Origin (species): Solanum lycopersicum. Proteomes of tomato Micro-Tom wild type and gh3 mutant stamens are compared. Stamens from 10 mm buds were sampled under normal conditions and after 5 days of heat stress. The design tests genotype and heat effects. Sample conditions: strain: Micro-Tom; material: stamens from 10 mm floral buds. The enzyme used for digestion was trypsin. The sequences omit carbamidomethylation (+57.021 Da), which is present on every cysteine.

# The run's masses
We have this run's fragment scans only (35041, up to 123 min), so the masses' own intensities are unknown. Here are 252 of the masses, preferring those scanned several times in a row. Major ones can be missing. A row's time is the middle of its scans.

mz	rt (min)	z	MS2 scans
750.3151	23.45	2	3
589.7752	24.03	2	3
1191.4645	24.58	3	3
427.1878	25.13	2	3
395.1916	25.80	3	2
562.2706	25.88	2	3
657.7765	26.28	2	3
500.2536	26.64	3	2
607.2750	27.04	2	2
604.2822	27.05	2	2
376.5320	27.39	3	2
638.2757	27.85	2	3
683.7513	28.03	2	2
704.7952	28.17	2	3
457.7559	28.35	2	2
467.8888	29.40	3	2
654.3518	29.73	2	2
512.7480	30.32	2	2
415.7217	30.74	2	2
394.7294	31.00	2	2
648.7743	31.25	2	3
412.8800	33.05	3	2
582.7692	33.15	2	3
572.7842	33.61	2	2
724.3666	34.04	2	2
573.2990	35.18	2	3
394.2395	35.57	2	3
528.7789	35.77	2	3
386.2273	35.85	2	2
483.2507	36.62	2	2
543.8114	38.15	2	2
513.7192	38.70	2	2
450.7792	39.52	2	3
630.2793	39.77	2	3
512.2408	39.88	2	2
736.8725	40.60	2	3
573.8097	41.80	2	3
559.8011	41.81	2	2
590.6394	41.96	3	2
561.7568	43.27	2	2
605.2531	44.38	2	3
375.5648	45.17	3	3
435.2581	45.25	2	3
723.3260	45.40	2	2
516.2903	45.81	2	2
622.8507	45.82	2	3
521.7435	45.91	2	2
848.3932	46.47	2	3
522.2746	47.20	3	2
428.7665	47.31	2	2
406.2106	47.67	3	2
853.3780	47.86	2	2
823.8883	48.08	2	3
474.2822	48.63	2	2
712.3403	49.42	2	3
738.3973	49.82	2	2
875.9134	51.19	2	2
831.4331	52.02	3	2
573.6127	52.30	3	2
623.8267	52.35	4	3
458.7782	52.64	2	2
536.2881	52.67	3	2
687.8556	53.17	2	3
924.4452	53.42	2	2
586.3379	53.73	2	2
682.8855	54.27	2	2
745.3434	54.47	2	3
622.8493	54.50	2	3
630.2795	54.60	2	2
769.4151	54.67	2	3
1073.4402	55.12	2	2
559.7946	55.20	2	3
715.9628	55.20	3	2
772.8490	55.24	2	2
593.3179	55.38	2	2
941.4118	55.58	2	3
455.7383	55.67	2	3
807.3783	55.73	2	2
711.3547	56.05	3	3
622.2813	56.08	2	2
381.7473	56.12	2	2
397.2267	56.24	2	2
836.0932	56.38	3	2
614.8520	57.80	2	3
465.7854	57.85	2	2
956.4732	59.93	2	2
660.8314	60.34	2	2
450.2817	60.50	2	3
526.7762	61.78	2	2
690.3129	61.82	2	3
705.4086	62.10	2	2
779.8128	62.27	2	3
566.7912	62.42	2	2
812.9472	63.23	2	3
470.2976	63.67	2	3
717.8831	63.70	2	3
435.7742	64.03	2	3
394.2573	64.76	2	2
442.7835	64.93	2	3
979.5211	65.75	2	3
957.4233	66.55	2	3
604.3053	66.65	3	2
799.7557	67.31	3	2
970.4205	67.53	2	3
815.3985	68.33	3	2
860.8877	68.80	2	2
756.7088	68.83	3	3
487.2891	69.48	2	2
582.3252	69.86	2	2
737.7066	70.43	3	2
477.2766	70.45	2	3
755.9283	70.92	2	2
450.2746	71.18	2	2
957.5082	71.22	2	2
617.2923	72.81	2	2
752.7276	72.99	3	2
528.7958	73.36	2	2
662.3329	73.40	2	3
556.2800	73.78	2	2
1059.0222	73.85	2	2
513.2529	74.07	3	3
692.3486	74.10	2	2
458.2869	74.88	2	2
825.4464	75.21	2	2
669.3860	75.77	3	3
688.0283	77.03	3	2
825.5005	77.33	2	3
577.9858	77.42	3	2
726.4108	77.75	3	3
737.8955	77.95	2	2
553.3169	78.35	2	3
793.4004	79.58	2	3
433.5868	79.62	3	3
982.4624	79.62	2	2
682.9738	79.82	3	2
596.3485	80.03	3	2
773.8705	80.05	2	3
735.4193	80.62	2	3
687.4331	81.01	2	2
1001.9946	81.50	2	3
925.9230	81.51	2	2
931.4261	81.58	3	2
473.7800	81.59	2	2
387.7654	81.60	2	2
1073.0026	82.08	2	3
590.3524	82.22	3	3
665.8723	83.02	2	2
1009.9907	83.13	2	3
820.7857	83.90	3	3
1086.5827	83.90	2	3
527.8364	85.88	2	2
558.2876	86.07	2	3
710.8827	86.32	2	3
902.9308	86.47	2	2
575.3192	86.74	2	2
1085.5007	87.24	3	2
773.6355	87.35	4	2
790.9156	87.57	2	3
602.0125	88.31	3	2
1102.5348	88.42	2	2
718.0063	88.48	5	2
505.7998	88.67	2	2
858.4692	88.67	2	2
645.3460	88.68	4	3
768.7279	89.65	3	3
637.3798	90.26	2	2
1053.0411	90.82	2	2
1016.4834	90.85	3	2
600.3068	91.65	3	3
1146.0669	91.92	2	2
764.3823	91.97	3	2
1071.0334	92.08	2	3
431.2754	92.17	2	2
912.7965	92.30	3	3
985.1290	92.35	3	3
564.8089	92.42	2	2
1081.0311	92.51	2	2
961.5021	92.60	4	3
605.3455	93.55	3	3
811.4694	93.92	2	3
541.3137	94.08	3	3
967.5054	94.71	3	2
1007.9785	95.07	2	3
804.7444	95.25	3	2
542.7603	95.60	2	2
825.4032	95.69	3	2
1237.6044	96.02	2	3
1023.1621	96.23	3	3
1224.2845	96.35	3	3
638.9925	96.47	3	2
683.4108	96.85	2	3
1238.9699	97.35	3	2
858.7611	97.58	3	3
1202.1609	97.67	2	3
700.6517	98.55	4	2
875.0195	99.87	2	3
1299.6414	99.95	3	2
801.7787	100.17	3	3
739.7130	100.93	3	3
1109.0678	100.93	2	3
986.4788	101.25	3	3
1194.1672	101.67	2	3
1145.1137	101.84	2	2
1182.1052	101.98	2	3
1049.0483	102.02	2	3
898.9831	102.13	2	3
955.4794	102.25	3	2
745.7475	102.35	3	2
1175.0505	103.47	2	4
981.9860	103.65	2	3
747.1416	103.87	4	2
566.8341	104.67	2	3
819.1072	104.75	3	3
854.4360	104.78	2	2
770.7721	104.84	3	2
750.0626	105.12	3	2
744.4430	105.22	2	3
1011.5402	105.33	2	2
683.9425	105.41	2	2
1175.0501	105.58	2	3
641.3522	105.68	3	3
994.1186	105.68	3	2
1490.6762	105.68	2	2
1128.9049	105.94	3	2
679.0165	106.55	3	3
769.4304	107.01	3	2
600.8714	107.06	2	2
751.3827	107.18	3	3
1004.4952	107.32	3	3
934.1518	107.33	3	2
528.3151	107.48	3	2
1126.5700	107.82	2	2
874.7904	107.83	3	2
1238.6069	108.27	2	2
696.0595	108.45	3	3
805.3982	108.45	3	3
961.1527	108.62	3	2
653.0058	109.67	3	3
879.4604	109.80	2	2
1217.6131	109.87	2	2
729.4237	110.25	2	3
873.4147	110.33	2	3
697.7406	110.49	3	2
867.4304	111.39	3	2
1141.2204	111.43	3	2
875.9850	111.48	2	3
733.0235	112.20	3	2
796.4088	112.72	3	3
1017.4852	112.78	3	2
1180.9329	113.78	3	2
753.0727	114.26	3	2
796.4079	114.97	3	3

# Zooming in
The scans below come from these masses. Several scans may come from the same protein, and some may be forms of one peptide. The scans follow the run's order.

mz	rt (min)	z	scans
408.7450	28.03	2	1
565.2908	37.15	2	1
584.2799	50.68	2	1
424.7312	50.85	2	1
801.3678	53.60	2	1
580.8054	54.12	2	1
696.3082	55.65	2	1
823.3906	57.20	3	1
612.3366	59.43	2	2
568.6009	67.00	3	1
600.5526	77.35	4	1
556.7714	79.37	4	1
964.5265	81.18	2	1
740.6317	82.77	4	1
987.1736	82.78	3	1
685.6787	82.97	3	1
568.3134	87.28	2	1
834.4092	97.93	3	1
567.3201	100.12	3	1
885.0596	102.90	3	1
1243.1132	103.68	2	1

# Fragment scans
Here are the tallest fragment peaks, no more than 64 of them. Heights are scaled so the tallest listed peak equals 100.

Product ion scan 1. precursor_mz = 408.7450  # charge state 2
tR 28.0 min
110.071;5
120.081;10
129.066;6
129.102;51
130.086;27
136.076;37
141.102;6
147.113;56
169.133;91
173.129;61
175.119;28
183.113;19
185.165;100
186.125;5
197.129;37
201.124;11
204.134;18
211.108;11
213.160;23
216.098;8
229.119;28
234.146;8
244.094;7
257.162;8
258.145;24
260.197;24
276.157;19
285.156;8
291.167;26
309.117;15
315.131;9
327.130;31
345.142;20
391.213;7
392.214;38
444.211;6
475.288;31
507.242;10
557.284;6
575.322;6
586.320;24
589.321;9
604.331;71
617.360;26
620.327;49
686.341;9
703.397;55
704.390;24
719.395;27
Peptide call: IVESQIK
Match confidence: 0.90
Annotated peaks: y1-H2O+ (129.102), y1-NH3+ (130.086), y1+ (147.113), a2+ (185.165), b2+ (213.160), y2+ (260.197), int(ESQ-H2O) (327.130), int(ESQ) (345.142), int(VESQ) (444.211), y4+ (475.288), y5-H2O+ (586.320), y5+ (604.331), y6+ (703.397)

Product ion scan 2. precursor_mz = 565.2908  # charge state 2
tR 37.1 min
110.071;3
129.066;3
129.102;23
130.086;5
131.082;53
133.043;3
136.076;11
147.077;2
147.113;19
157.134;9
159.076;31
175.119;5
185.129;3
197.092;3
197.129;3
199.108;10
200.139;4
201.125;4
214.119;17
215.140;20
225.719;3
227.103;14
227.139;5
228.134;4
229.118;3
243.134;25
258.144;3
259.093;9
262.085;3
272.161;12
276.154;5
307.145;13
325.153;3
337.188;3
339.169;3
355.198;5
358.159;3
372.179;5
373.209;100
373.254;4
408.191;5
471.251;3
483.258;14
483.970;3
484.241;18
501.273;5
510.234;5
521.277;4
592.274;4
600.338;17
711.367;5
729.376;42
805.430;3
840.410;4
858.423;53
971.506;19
Peptide call: SALEEVQPEK
Match confidence: 0.99
Annotated peaks: y1-H2O+ (129.102), y1-NH3+ (130.086), a2+ (131.082), y1+ (147.113), int(AL-CO) (157.134), b2+ (159.076), int(AL) (185.129), int(PE-CO) (199.108), int(VQ-CO) (200.139), int(EV-CO) (201.125), int(LE-CO) (215.140), int(PE) (227.103), int(VQ) (228.134), int(EV) (229.118), int(LE) (243.134), y2-H2O+ (258.144), int(EE) (259.093), b3+ (272.161), y2+ (276.154), y3-H2O+ (355.198), int(EEV) (358.159), int(LEE) (372.179), y3+ (373.209), y4-H2O+ (483.258), y4-NH3+ (484.241), y4+ (501.273), y5+ (600.338), y6-H2O+ (711.367), y6+ (729.376), y7-H2O+ (840.410), y7+ (858.423), y8+ (971.506)

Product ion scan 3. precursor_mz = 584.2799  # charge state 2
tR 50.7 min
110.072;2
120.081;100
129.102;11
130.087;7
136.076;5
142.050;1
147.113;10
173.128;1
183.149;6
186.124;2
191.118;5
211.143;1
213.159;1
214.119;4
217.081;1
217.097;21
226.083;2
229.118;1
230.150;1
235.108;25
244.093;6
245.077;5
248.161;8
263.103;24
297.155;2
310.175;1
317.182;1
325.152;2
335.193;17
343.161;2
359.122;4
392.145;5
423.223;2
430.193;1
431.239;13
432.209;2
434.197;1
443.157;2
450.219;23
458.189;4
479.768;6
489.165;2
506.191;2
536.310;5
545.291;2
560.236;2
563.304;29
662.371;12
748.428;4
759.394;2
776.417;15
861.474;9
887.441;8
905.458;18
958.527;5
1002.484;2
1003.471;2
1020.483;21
Peptide call: FDENVLDSTK
Match confidence: 0.99
Annotated peaks: imm(F) (120.081), y1-H2O+ (129.102), y1-NH3+ (130.087), y1+ (147.113), int(NV-CO) (186.124), int(VL) (213.159), int(NV) (214.119), int(DE-CO) (217.081), int(EN-H2O) (226.083), int(LD) (229.118), y2-H2O+ (230.150), a2+ (235.108), int(EN) (244.093), int(DE) (245.077), y2+ (248.161), b2+ (263.103), y3-H2O+ (317.182), int(ENV-H2O) (325.152), y3+ (335.193), int(ENV) (343.161), int(DEN) (359.122), b3+ (392.145), y4-H2O+ (432.209), y4+ (450.219), int(DENV) (458.189), b4-NH3+ (489.165), b4+ (506.191), y5-H2O+ (545.291), y5+ (563.304), y6+ (662.371), y7-NH3+ (759.394), y7+ (776.417), y8-H2O+ (887.441), y8+ (905.458), y9+ (1020.483)

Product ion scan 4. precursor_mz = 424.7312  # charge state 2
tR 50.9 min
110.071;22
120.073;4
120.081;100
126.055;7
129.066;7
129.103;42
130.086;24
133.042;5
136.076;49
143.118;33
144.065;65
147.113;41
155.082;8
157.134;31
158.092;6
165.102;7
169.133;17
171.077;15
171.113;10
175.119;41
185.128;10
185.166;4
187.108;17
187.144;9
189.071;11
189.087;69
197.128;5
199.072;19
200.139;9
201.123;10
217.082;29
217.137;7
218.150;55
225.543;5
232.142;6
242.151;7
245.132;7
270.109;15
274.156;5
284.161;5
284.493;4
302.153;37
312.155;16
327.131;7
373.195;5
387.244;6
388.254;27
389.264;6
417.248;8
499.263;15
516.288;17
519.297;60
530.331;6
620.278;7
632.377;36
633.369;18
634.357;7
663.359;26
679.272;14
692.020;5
Peptide call: DTLMGIAK
Match confidence: 0.90
Annotated peaks: y1-H2O+ (129.103), y1-NH3+ (130.086), y1+ (147.113), a2+ (189.087), b2-H2O+ (199.072), y2-H2O+ (200.139), y2-NH3+ (201.123), b2+ (217.082), y2+ (218.150), int(GIA) (242.151), int(LMG) (302.153), b3-H2O+ (312.155), y4+ (388.254), y5+ (519.297), y6+ (632.377)

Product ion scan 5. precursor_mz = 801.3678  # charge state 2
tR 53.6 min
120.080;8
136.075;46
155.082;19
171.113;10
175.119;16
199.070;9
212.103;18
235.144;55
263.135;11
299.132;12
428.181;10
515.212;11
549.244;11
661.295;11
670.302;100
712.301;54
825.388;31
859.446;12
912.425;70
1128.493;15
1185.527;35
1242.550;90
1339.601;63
Peptide call: YVPGGSESIYCVDR
Match confidence: 0.99
Annotated peaks: imm(Y) (136.075), int(PG) (155.082), y1+ (175.119), int(PGG) (212.103), a2+ (235.144), b2+ (263.135), int(PGGSE) (428.181), int(PGGSES) (515.212), y4+ (549.244), y12-H2O++ (661.295), y12++ (670.302), y5+ (712.301), y6+ (825.388), y7+ (912.425), y9+ (1128.493), y10+ (1185.527), y11+ (1242.550), y12+ (1339.601)

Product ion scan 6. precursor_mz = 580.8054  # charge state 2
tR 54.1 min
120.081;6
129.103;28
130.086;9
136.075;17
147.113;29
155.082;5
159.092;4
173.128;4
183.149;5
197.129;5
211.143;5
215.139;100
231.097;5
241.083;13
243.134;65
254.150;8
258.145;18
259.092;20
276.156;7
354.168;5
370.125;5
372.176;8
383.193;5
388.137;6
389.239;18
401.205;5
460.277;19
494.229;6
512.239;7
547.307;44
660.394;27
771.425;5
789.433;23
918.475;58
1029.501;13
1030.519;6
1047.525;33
Peptide call: IEEELSALEK
Match confidence: 0.99
Annotated peaks: y1-H2O+ (129.103), y1-NH3+ (130.086), y1+ (147.113), a2+ (215.139), int(EE-CO) (231.097), int(EE-H2O) (241.083), b2+ (243.134), y2-H2O+ (258.145), int(EE) (259.092), y2+ (276.156), b3-H2O+ (354.168), int(EEE-H2O) (370.125), b3+ (372.176), int(EEE) (388.137), y3+ (389.239), int(ELSA) (401.205), y4+ (460.277), y5+ (547.307), y6+ (660.394), y7-H2O+ (771.425), y7+ (789.433), y8+ (918.475), y9-H2O+ (1029.501), y9+ (1047.525)

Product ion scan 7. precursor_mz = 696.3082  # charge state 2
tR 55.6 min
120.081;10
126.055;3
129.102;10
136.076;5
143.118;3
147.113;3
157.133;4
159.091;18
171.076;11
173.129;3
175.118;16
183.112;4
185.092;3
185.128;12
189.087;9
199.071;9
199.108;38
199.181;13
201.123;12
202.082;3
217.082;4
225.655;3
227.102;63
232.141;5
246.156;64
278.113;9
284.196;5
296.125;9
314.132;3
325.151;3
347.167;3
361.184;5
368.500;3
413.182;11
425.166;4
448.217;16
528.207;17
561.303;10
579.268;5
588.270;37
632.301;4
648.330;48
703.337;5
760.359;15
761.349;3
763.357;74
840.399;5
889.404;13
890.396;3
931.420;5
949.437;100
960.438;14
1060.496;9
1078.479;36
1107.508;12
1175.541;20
Peptide call: ESPEWDSLSDAR
Match confidence: 0.99
Annotated peaks: imm(W) (159.091), int(SL-CO) (173.129), y1+ (175.118), int(SL-H2O) (183.112), int(SP) (185.092), a2+ (189.087), b2-H2O+ (199.071), int(PE-CO) (199.108), int(SL) (201.123), b2+ (217.082), int(PE) (227.102), y2+ (246.156), b3-H2O+ (296.125), b3+ (314.132), y3+ (361.184), int(PEW) (413.182), b4-H2O+ (425.166), y4+ (448.217), int(PEWD) (528.207), y5+ (561.303), y10-H2O++ (579.268), y10++ (588.270), y6+ (648.330), y7+ (763.357), y8-H2O+ (931.420), y8+ (949.437), y9+ (1078.479), y10+ (1175.541)
Likely co-fragmented peptide: IAVFAEGAAADEAR (2+, m/z 695.85): b2+ (185.128), b3+ (284.196), y6+ (632.301), y7+ (703.337), y8+ (760.359), y9+ (889.404), y10+ (960.438), y11+ (1107.508)

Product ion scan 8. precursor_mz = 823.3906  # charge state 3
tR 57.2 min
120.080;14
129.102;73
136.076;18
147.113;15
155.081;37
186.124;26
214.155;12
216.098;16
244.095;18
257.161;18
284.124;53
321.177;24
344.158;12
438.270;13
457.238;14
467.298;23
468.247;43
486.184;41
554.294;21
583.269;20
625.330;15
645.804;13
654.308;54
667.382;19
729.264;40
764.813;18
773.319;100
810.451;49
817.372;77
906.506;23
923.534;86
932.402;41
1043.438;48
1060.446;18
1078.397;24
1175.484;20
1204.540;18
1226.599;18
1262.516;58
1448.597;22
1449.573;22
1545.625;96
Peptide call: GKAPISQQLPGESDQDYADFSSK
Match confidence: 0.99
Annotated peaks: b3-H2O++ (120.080), y1-H2O+ (129.102), imm(Y) (136.076), y1+ (147.113), int(PG) (155.081), b2+ (186.124), int(SQ) (216.098), int(DQ) (244.095), b3+ (257.161), int(PGE) (284.124), y3+ (321.177), int(SQQ) (344.158), int(ISQQ) (457.238), b5+ (467.298), y4+ (468.247), int(PGESD) (486.184), int(PISQQ) (554.294), y5+ (583.269), y6+ (654.308), int(PISQQL) (667.382), y14-NH3++ (764.813), y14++ (773.319), b8+ (810.451), y7+ (817.372), b9-NH3+ (906.506), b9+ (923.534), y8+ (932.402), y9-NH3+ (1043.438), y9+ (1060.446), y10+ (1175.484), y11+ (1262.516), y13+ (1448.597), y14+ (1545.625)

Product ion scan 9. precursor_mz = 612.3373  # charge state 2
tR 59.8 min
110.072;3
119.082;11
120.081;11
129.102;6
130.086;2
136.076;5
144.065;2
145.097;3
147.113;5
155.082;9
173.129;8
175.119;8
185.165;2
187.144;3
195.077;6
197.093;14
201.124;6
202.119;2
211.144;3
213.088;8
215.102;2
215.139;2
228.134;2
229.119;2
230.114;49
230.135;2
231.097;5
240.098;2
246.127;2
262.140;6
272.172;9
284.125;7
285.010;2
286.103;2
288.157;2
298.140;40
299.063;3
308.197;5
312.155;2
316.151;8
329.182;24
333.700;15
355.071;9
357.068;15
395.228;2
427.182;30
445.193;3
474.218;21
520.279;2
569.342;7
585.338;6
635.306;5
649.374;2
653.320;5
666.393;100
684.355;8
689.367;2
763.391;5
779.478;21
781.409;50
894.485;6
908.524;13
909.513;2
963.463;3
Peptide call: TQVLPPLPDDK via the M+1 peak
Match confidence: 0.99
Annotated peaks: y1-H2O+ (129.102), y1-NH3+ (130.086), y1+ (147.113), a2+ (202.119), b2-NH3+ (213.088), b2+ (230.114), y2+ (262.140), int(LPP) (308.197), b3-NH3+ (312.155), b3+ (329.182), y4+ (474.218), int(PPLPD) (520.279), int(PPLPDD) (635.306), y6+ (684.355), y7-H2O+ (763.391), y7+ (781.409), y8+ (894.485)

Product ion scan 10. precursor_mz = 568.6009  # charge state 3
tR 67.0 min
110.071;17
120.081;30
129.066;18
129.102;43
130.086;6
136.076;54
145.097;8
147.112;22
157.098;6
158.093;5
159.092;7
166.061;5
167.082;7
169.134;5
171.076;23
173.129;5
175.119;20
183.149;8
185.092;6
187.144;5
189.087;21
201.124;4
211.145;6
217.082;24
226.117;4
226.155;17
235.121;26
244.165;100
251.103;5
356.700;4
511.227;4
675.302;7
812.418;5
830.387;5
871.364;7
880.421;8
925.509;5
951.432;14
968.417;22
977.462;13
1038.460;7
Peptide call: TDYLPHFEVDAGDPK
Match confidence: 0.90
Annotated peaks: imm(H) (110.071), imm(F) (120.081), int(AG) (129.066), y1-H2O+ (129.102), y1-NH3+ (130.086), imm(Y) (136.076), y1+ (147.112), int(LP-CO) (183.149), a2+ (189.087), int(LP) (211.145), b2+ (217.082), y2-H2O+ (226.155), y5-H2O++ (235.121), y2+ (244.165), int(PHFE) (511.227), y8+ (830.387), y9+ (977.462)

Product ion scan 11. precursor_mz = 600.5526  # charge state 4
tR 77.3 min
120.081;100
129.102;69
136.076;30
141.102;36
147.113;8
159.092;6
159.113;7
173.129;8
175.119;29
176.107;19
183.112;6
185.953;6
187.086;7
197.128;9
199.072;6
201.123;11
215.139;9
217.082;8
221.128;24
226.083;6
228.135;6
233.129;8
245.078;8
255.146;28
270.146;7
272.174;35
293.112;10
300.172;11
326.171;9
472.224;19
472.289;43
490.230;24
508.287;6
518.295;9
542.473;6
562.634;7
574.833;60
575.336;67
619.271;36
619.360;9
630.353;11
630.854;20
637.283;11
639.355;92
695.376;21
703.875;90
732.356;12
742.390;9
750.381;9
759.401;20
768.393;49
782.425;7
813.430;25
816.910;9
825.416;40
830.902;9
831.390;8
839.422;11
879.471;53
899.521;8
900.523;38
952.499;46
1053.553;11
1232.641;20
Peptide call: ESKYELNEEELRPYFSLPR
Match confidence: 0.99
Annotated peaks: imm(F) (120.081), imm(Y) (136.076), int(SL-CO) (173.129), y1+ (175.119), int(SL-H2O) (183.112), b2-H2O+ (199.072), int(SL) (201.123), b2+ (217.082), y4-NH3++ (228.135), y2-NH3+ (255.146), y2+ (272.174), int(YE) (293.112), y4+ (472.289), b4-H2O+ (490.230), y8++ (518.295), y9++ (574.833), y9++ isotope (575.336), b5-H2O+ (619.271), y5+ (619.360), y10-H2O++ (630.353), b5+ (637.283), y10++ (639.355), y11++ (703.875), b6-H2O+ (732.356), b6+ (750.381), y12-H2O++ (759.401), y12++ (768.393), y6+ (782.425), y13-NH3++ (816.910), y13++ (825.416), y7+ (879.471)

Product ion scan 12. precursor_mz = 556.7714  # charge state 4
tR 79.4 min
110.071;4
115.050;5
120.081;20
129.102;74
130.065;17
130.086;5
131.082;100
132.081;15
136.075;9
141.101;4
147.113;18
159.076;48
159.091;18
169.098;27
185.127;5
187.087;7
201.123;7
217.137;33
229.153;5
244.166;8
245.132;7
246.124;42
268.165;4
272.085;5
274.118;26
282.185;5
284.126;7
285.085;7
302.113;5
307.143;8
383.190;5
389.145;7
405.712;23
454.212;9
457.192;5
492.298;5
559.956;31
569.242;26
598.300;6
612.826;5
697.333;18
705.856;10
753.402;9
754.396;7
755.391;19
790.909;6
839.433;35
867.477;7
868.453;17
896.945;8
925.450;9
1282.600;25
Peptide call: SASWDPAVKDLEDLKDFCK
Match confidence: 0.99
Annotated peaks: imm(F) (120.081), y1-H2O+ (129.102), y1-NH3+ (130.086), a2+ (131.082), int(PA-CO) (141.101), y1+ (147.113), b2+ (159.076), imm(W) (159.091), int(PA) (169.098), int(SW-CO) (246.124), int(PAV) (268.165), int(SW) (274.118), int(DPA) (284.126), int(WD) (302.113), y2+ (307.143), int(DPAV) (383.190), int(SWD) (389.145), y6++ (405.712), y3+ (454.212), y14+++ (559.956), y4+ (569.242), y15+++ (598.300), y5+ (697.333), y11++ (705.856), y12++ (755.391), y13++ (790.909), y14++ (839.433), y15++ (896.945), y7+ (925.450), y10+ (1282.600)

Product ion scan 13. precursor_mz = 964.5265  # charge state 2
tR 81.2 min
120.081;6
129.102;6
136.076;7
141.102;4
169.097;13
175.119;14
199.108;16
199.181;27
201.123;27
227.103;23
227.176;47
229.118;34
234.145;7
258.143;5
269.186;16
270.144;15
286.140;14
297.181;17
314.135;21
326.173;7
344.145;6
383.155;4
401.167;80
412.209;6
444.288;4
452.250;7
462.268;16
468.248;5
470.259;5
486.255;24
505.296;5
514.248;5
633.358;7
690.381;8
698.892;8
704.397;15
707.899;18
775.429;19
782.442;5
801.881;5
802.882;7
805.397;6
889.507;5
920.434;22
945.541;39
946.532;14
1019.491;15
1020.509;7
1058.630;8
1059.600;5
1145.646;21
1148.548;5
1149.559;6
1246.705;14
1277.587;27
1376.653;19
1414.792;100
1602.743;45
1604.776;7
Peptide call: DIDGLPATSLGLAAQTAVSK
Match confidence: 0.90
Annotated peaks: y1-H2O+ (129.102), int(PA-CO) (141.102), int(PA) (169.097), a2+ (201.123), b2+ (229.118), y2+ (234.145), int(SLG) (258.143), int(PAT) (270.144), int(IDG) (286.140), b3+ (344.145), b4-H2O+ (383.155), b4+ (401.167), int(PATSL) (470.259), a5+ (486.255), y5+ (505.296), b5+ (514.248), y6+ (633.358), y15-H2O++ (698.892), y7+ (704.397), y15++ (707.899), y8+ (775.429), y10+ (945.541), y11+ (1058.630), y12+ (1145.646), y13+ (1246.705), y15+ (1414.792)

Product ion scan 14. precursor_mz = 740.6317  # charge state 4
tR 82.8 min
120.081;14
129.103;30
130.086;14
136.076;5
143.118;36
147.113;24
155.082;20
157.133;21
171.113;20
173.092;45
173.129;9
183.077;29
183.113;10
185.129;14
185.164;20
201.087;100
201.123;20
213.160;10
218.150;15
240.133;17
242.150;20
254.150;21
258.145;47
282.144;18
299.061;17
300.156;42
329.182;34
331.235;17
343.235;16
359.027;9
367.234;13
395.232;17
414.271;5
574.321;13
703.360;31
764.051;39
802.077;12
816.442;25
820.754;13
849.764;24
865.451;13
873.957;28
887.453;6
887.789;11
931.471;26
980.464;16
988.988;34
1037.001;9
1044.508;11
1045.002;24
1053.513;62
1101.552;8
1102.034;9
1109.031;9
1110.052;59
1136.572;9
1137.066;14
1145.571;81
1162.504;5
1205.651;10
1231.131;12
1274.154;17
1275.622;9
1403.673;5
Peptide call: EAVLSGIALEDDQREQFNKIEQDLAK
Match confidence: 0.99
Annotated peaks: imm(F) (120.081), y1-H2O+ (129.103), y1-NH3+ (130.086), int(AV-CO) (143.118), y1+ (147.113), int(IA-CO) (157.133), int(AV) (171.113), a2+ (173.092), b2-H2O+ (183.077), int(IA) (185.129), int(VL-CO) (185.164), b2+ (201.087), y2-NH3+ (201.123), int(VL) (213.160), y2+ (218.150), int(LSG-H2O) (240.133), int(GIA) (242.150), int(LSG) (258.145), b3-H2O+ (282.144), b3+ (300.156), int(SGIA) (329.182), y3+ (331.235), b4-H2O+ (395.232), y5+ (574.321), y6+ (703.360), y19+++ (764.051), y7+ (816.442), y21+++ (820.754), y22+++ (849.764), y14-NH3++ (865.451), y14++ (873.957), y23+++ (887.453), y23+++ isotope (887.789), y15++ (931.471), y16-NH3++ (980.464), y16++ (988.988), y17-H2O++ (1044.508), y17-NH3++ (1045.002), y17++ (1053.513), y18-NH3++ (1101.552), y18++ (1110.052), y19-H2O++ (1136.572), y19-NH3++ (1137.066), y19++ (1145.571), y10+ (1205.651), y22++ (1274.154)

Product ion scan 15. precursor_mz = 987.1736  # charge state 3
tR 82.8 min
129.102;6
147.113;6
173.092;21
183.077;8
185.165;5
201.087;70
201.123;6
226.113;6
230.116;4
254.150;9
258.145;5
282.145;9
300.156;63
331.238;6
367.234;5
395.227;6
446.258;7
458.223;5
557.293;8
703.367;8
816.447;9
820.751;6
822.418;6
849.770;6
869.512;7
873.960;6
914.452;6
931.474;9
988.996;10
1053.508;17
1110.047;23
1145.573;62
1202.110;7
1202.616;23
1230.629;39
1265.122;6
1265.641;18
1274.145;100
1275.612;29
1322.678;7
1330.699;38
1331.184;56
The same neutral mass as scan 14, in a different charge state and at about the same time. Recurring here: that scan's y7+, y14++, y15++, y16++, y17++, y18++, y19++ and y22++.
Peptide call: EAVLSGIALEDDQREQFNKIEQDLAK
Match confidence: 0.99
Annotated peaks: y1-H2O+ (129.102), y1+ (147.113), a2+ (173.092), b2-H2O+ (183.077), b2+ (201.087), y2-NH3+ (201.123), int(LSG) (258.145), b3-H2O+ (282.145), b3+ (300.156), y3+ (331.238), b4-H2O+ (395.227), y4+ (446.258), b6+ (557.293), y6+ (703.367), y7+ (816.447), y14++ (873.960), y15++ (931.474), y16++ (988.996), y17++ (1053.508), y18++ (1110.047), y19++ (1145.573), y20++ (1202.110), y21++ (1230.629), y22-H2O++ (1265.122), y22-NH3++ (1265.641), y22++ (1274.145), y23++ (1330.699)

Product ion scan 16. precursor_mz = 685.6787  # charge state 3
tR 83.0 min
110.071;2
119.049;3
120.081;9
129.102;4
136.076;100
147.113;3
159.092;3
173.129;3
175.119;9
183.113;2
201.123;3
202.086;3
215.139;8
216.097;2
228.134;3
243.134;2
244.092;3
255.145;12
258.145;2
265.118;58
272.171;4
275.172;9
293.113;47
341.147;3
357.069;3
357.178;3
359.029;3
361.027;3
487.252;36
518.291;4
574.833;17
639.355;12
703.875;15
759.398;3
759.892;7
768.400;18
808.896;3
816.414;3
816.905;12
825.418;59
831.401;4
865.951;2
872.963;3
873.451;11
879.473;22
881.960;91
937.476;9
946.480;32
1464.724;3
Relative to scan 11, this peptide measures about 344.17 Da lighter. Shared peaks include scan 11's y2+, y7+, y8++, y9++, y10++, y11++, y12++ and y13++. Shifted by that mass: scan 11's b5+ to 293.113 (b2+ here).
Peptide call: YELNEEELRPYFSLPR
Match confidence: 0.99
Annotated peaks: imm(F) (120.081), imm(Y) (136.076), int(SL-CO) (173.129), y1+ (175.119), int(SL-H2O) (183.113), int(SL) (201.123), int(EL-CO) (215.139), int(NE-CO) (216.097), y4-NH3++ (228.134), int(EL) (243.134), int(NE) (244.092), y2-NH3+ (255.145), a2+ (265.118), y2+ (272.171), b2+ (293.113), int(ELN) (357.178), y8++ (518.291), y9++ (574.833), y10++ (639.355), y11++ (703.875), y12-H2O++ (759.398), y12++ (768.400), y13-H2O++ (816.414), y13-NH3++ (816.905), y13++ (825.418), y14-H2O++ (872.963), y14-NH3++ (873.451), y7+ (879.473), y14++ (881.960), y15-H2O++ (937.476), y15++ (946.480)

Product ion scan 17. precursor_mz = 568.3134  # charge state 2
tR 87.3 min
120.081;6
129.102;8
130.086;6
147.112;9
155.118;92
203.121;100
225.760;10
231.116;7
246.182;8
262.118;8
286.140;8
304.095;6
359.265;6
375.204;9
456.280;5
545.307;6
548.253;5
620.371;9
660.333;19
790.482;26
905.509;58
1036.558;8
Peptide call: VMDGLFNLVK
Match confidence: 0.99
Annotated peaks: imm(F) (120.081), y1-H2O+ (129.102), y1-NH3+ (130.086), y1+ (147.112), a2+ (203.121), b2+ (231.116), y2+ (246.182), int(FN) (262.118), int(DGL) (286.140), int(MDG) (304.095), y3+ (359.265), int(LFN) (375.204), y4-NH3+ (456.280), y5+ (620.371), y7+ (790.482), y8+ (905.509), y9+ (1036.558)

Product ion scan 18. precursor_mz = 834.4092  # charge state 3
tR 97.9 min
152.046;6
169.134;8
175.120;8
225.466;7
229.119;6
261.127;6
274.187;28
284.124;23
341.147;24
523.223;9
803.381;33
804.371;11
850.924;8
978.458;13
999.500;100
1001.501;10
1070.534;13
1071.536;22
Peptide call: M(ox)LFDINVEPADGLAPVWNNDVR
Match confidence: 0.90
Annotated peaks: y1+ (175.120), int(DI) (229.119), b2+ (261.127), y2+ (274.187), int(PAD) (284.124), int(PADG) (341.147), b4+ (523.223), y6+ (803.381), b8+ (978.458), y8+ (999.500), y9+ (1070.534)

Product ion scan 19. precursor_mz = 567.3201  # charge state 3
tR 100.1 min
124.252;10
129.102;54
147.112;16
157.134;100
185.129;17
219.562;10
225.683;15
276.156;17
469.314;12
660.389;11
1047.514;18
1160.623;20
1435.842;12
Against scan 6, this peptide measures about 539.34 Da heavier. Shared peaks include that scan's y1+, y2+, y6+ and y9+.
Peptide call: ALLNKIEEELSALEK
Match confidence: 0.90
Annotated peaks: y1-H2O+ (129.102), y1+ (147.112), a2+ (157.134), b2+ (185.129), y2+ (276.156), int(LLNK) (469.314), y6+ (660.389), y9+ (1047.514), y10+ (1160.623)

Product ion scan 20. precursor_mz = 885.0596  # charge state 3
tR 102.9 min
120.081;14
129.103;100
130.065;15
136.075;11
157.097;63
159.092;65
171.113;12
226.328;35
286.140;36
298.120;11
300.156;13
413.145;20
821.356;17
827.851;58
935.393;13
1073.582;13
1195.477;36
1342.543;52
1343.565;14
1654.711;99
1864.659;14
Peptide call: GVEWDAVELPSQFMENWCYHR
Match confidence: 0.90
Annotated peaks: imm(F) (120.081), a2+ (129.103), imm(Y) (136.075), b2+ (157.097), imm(W) (159.092), int(AV) (171.113), b3+ (286.140), int(AVE) (300.156), y5+ (821.356), y12++ (827.851), y6+ (935.393), y8+ (1195.477), y9+ (1342.543), y12+ (1654.711)

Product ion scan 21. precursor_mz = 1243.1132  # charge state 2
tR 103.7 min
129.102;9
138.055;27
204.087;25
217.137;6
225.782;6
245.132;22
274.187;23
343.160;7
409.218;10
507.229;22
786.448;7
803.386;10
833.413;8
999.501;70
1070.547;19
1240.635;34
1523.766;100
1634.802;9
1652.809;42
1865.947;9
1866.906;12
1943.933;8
Against scan 18, the neutral mass is about 15.99 Da lighter. The peaks in common include that scan's y2+, y6+, y8+ and y9+. Moved by the same mass: scan 18's b2+ to 245.132, b4+ to 507.229.
Peptide call: MLFDINVEPADGLAPVWNNDVR
Match confidence: 0.90
Annotated peaks: a2+ (217.137), b2+ (245.132), y2+ (274.187), int(DIN) (343.160), b4+ (507.229), y6+ (803.386), b7+ (833.413), y8+ (999.501), y9+ (1070.547), y11+ (1240.635), y14+ (1523.766), y15-H2O+ (1634.802), y15+ (1652.809), y17+ (1865.947)

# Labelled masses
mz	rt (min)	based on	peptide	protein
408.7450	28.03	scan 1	IVESQIK	oligopeptidase A (A0A3Q7FYP5)
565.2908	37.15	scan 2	SALEEVQPEK	oligopeptidase A (A0A3Q7FYP5)
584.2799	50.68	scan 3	FDENVLDSTK	oligopeptidase A (A0A3Q7FYP5)
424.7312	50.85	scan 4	DTLMGIAK	oligopeptidase A (A0A3Q7FYP5)
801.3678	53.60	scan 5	YVPGGSESIYCVDR	oligopeptidase A (A0A3Q7FYP5)
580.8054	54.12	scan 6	IEEELSALEK	oligopeptidase A (A0A3Q7FYP5)
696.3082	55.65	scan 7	ESPEWDSLSDAR	oligopeptidase A (A0A3Q7FYP5)
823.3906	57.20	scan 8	GKAPISQQLPGESDQDYADFSSK	NAD-dependent epimerase/dehydratase domain-containing protein (A0A3Q7GZW2)
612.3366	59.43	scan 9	TQVLPPLPDDK via the M+1 peak	oligopeptidase A (A0A3Q7FYP5)
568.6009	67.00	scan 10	TDYLPHFEVDAGDPK	NAD-dependent epimerase/dehydratase domain-containing protein (A0A3Q7GZW2)
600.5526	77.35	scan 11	ESKYELNEEELRPYFSLPR	oligopeptidase A (A0A3Q7FYP5)
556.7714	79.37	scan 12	SASWDPAVKDLEDLKDFCK	oligopeptidase A (A0A3Q7FYP5)
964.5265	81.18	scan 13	DIDGLPATSLGLAAQTAVSK	oligopeptidase A (A0A3Q7FYP5)
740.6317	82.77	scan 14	EAVLSGIALEDDQREQFNKIEQDLAK	oligopeptidase A (A0A3Q7FYP5)
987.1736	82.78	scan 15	EAVLSGIALEDDQREQFNKIEQDLAK	oligopeptidase A (A0A3Q7FYP5)
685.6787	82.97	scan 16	YELNEEELRPYFSLPR	oligopeptidase A (A0A3Q7FYP5)
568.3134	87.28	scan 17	VMDGLFNLVK	oligopeptidase A (A0A3Q7FYP5)
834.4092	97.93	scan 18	M(ox)LFDINVEPADGLAPVWNNDVR	oligopeptidase A (A0A3Q7FYP5)
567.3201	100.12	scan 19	ALLNKIEEELSALEK	oligopeptidase A (A0A3Q7FYP5)
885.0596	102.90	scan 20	GVEWDAVELPSQFMENWCYHR	oligopeptidase A (A0A3Q7FYP5)
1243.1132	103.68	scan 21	MLFDINVEPADGLAPVWNNDVR	oligopeptidase A (A0A3Q7FYP5)

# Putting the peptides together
- Scans 1, 2, 3, 4, 5, 6, 7, 9, 11, 12, 13, 14, 15, 16, 17, 18, 19, 20 and 21: 17 peptides of oligopeptidase A (LOC101254150, A0A3Q7FYP5). These scans cover residues 141-155, 196-205, 227-238, 241-273, 278-287, 298-317, 416-434, 458-508, 612-640, 685-698 and 704-714 of its 807 residues.
- Scans 8 and 10: 2 peptides of NAD-dependent epimerase/dehydratase domain-containing protein (LOC101253094, A0A3Q7GZW2). These scans cover residues 86-108 and 170-184 of its 379 residues.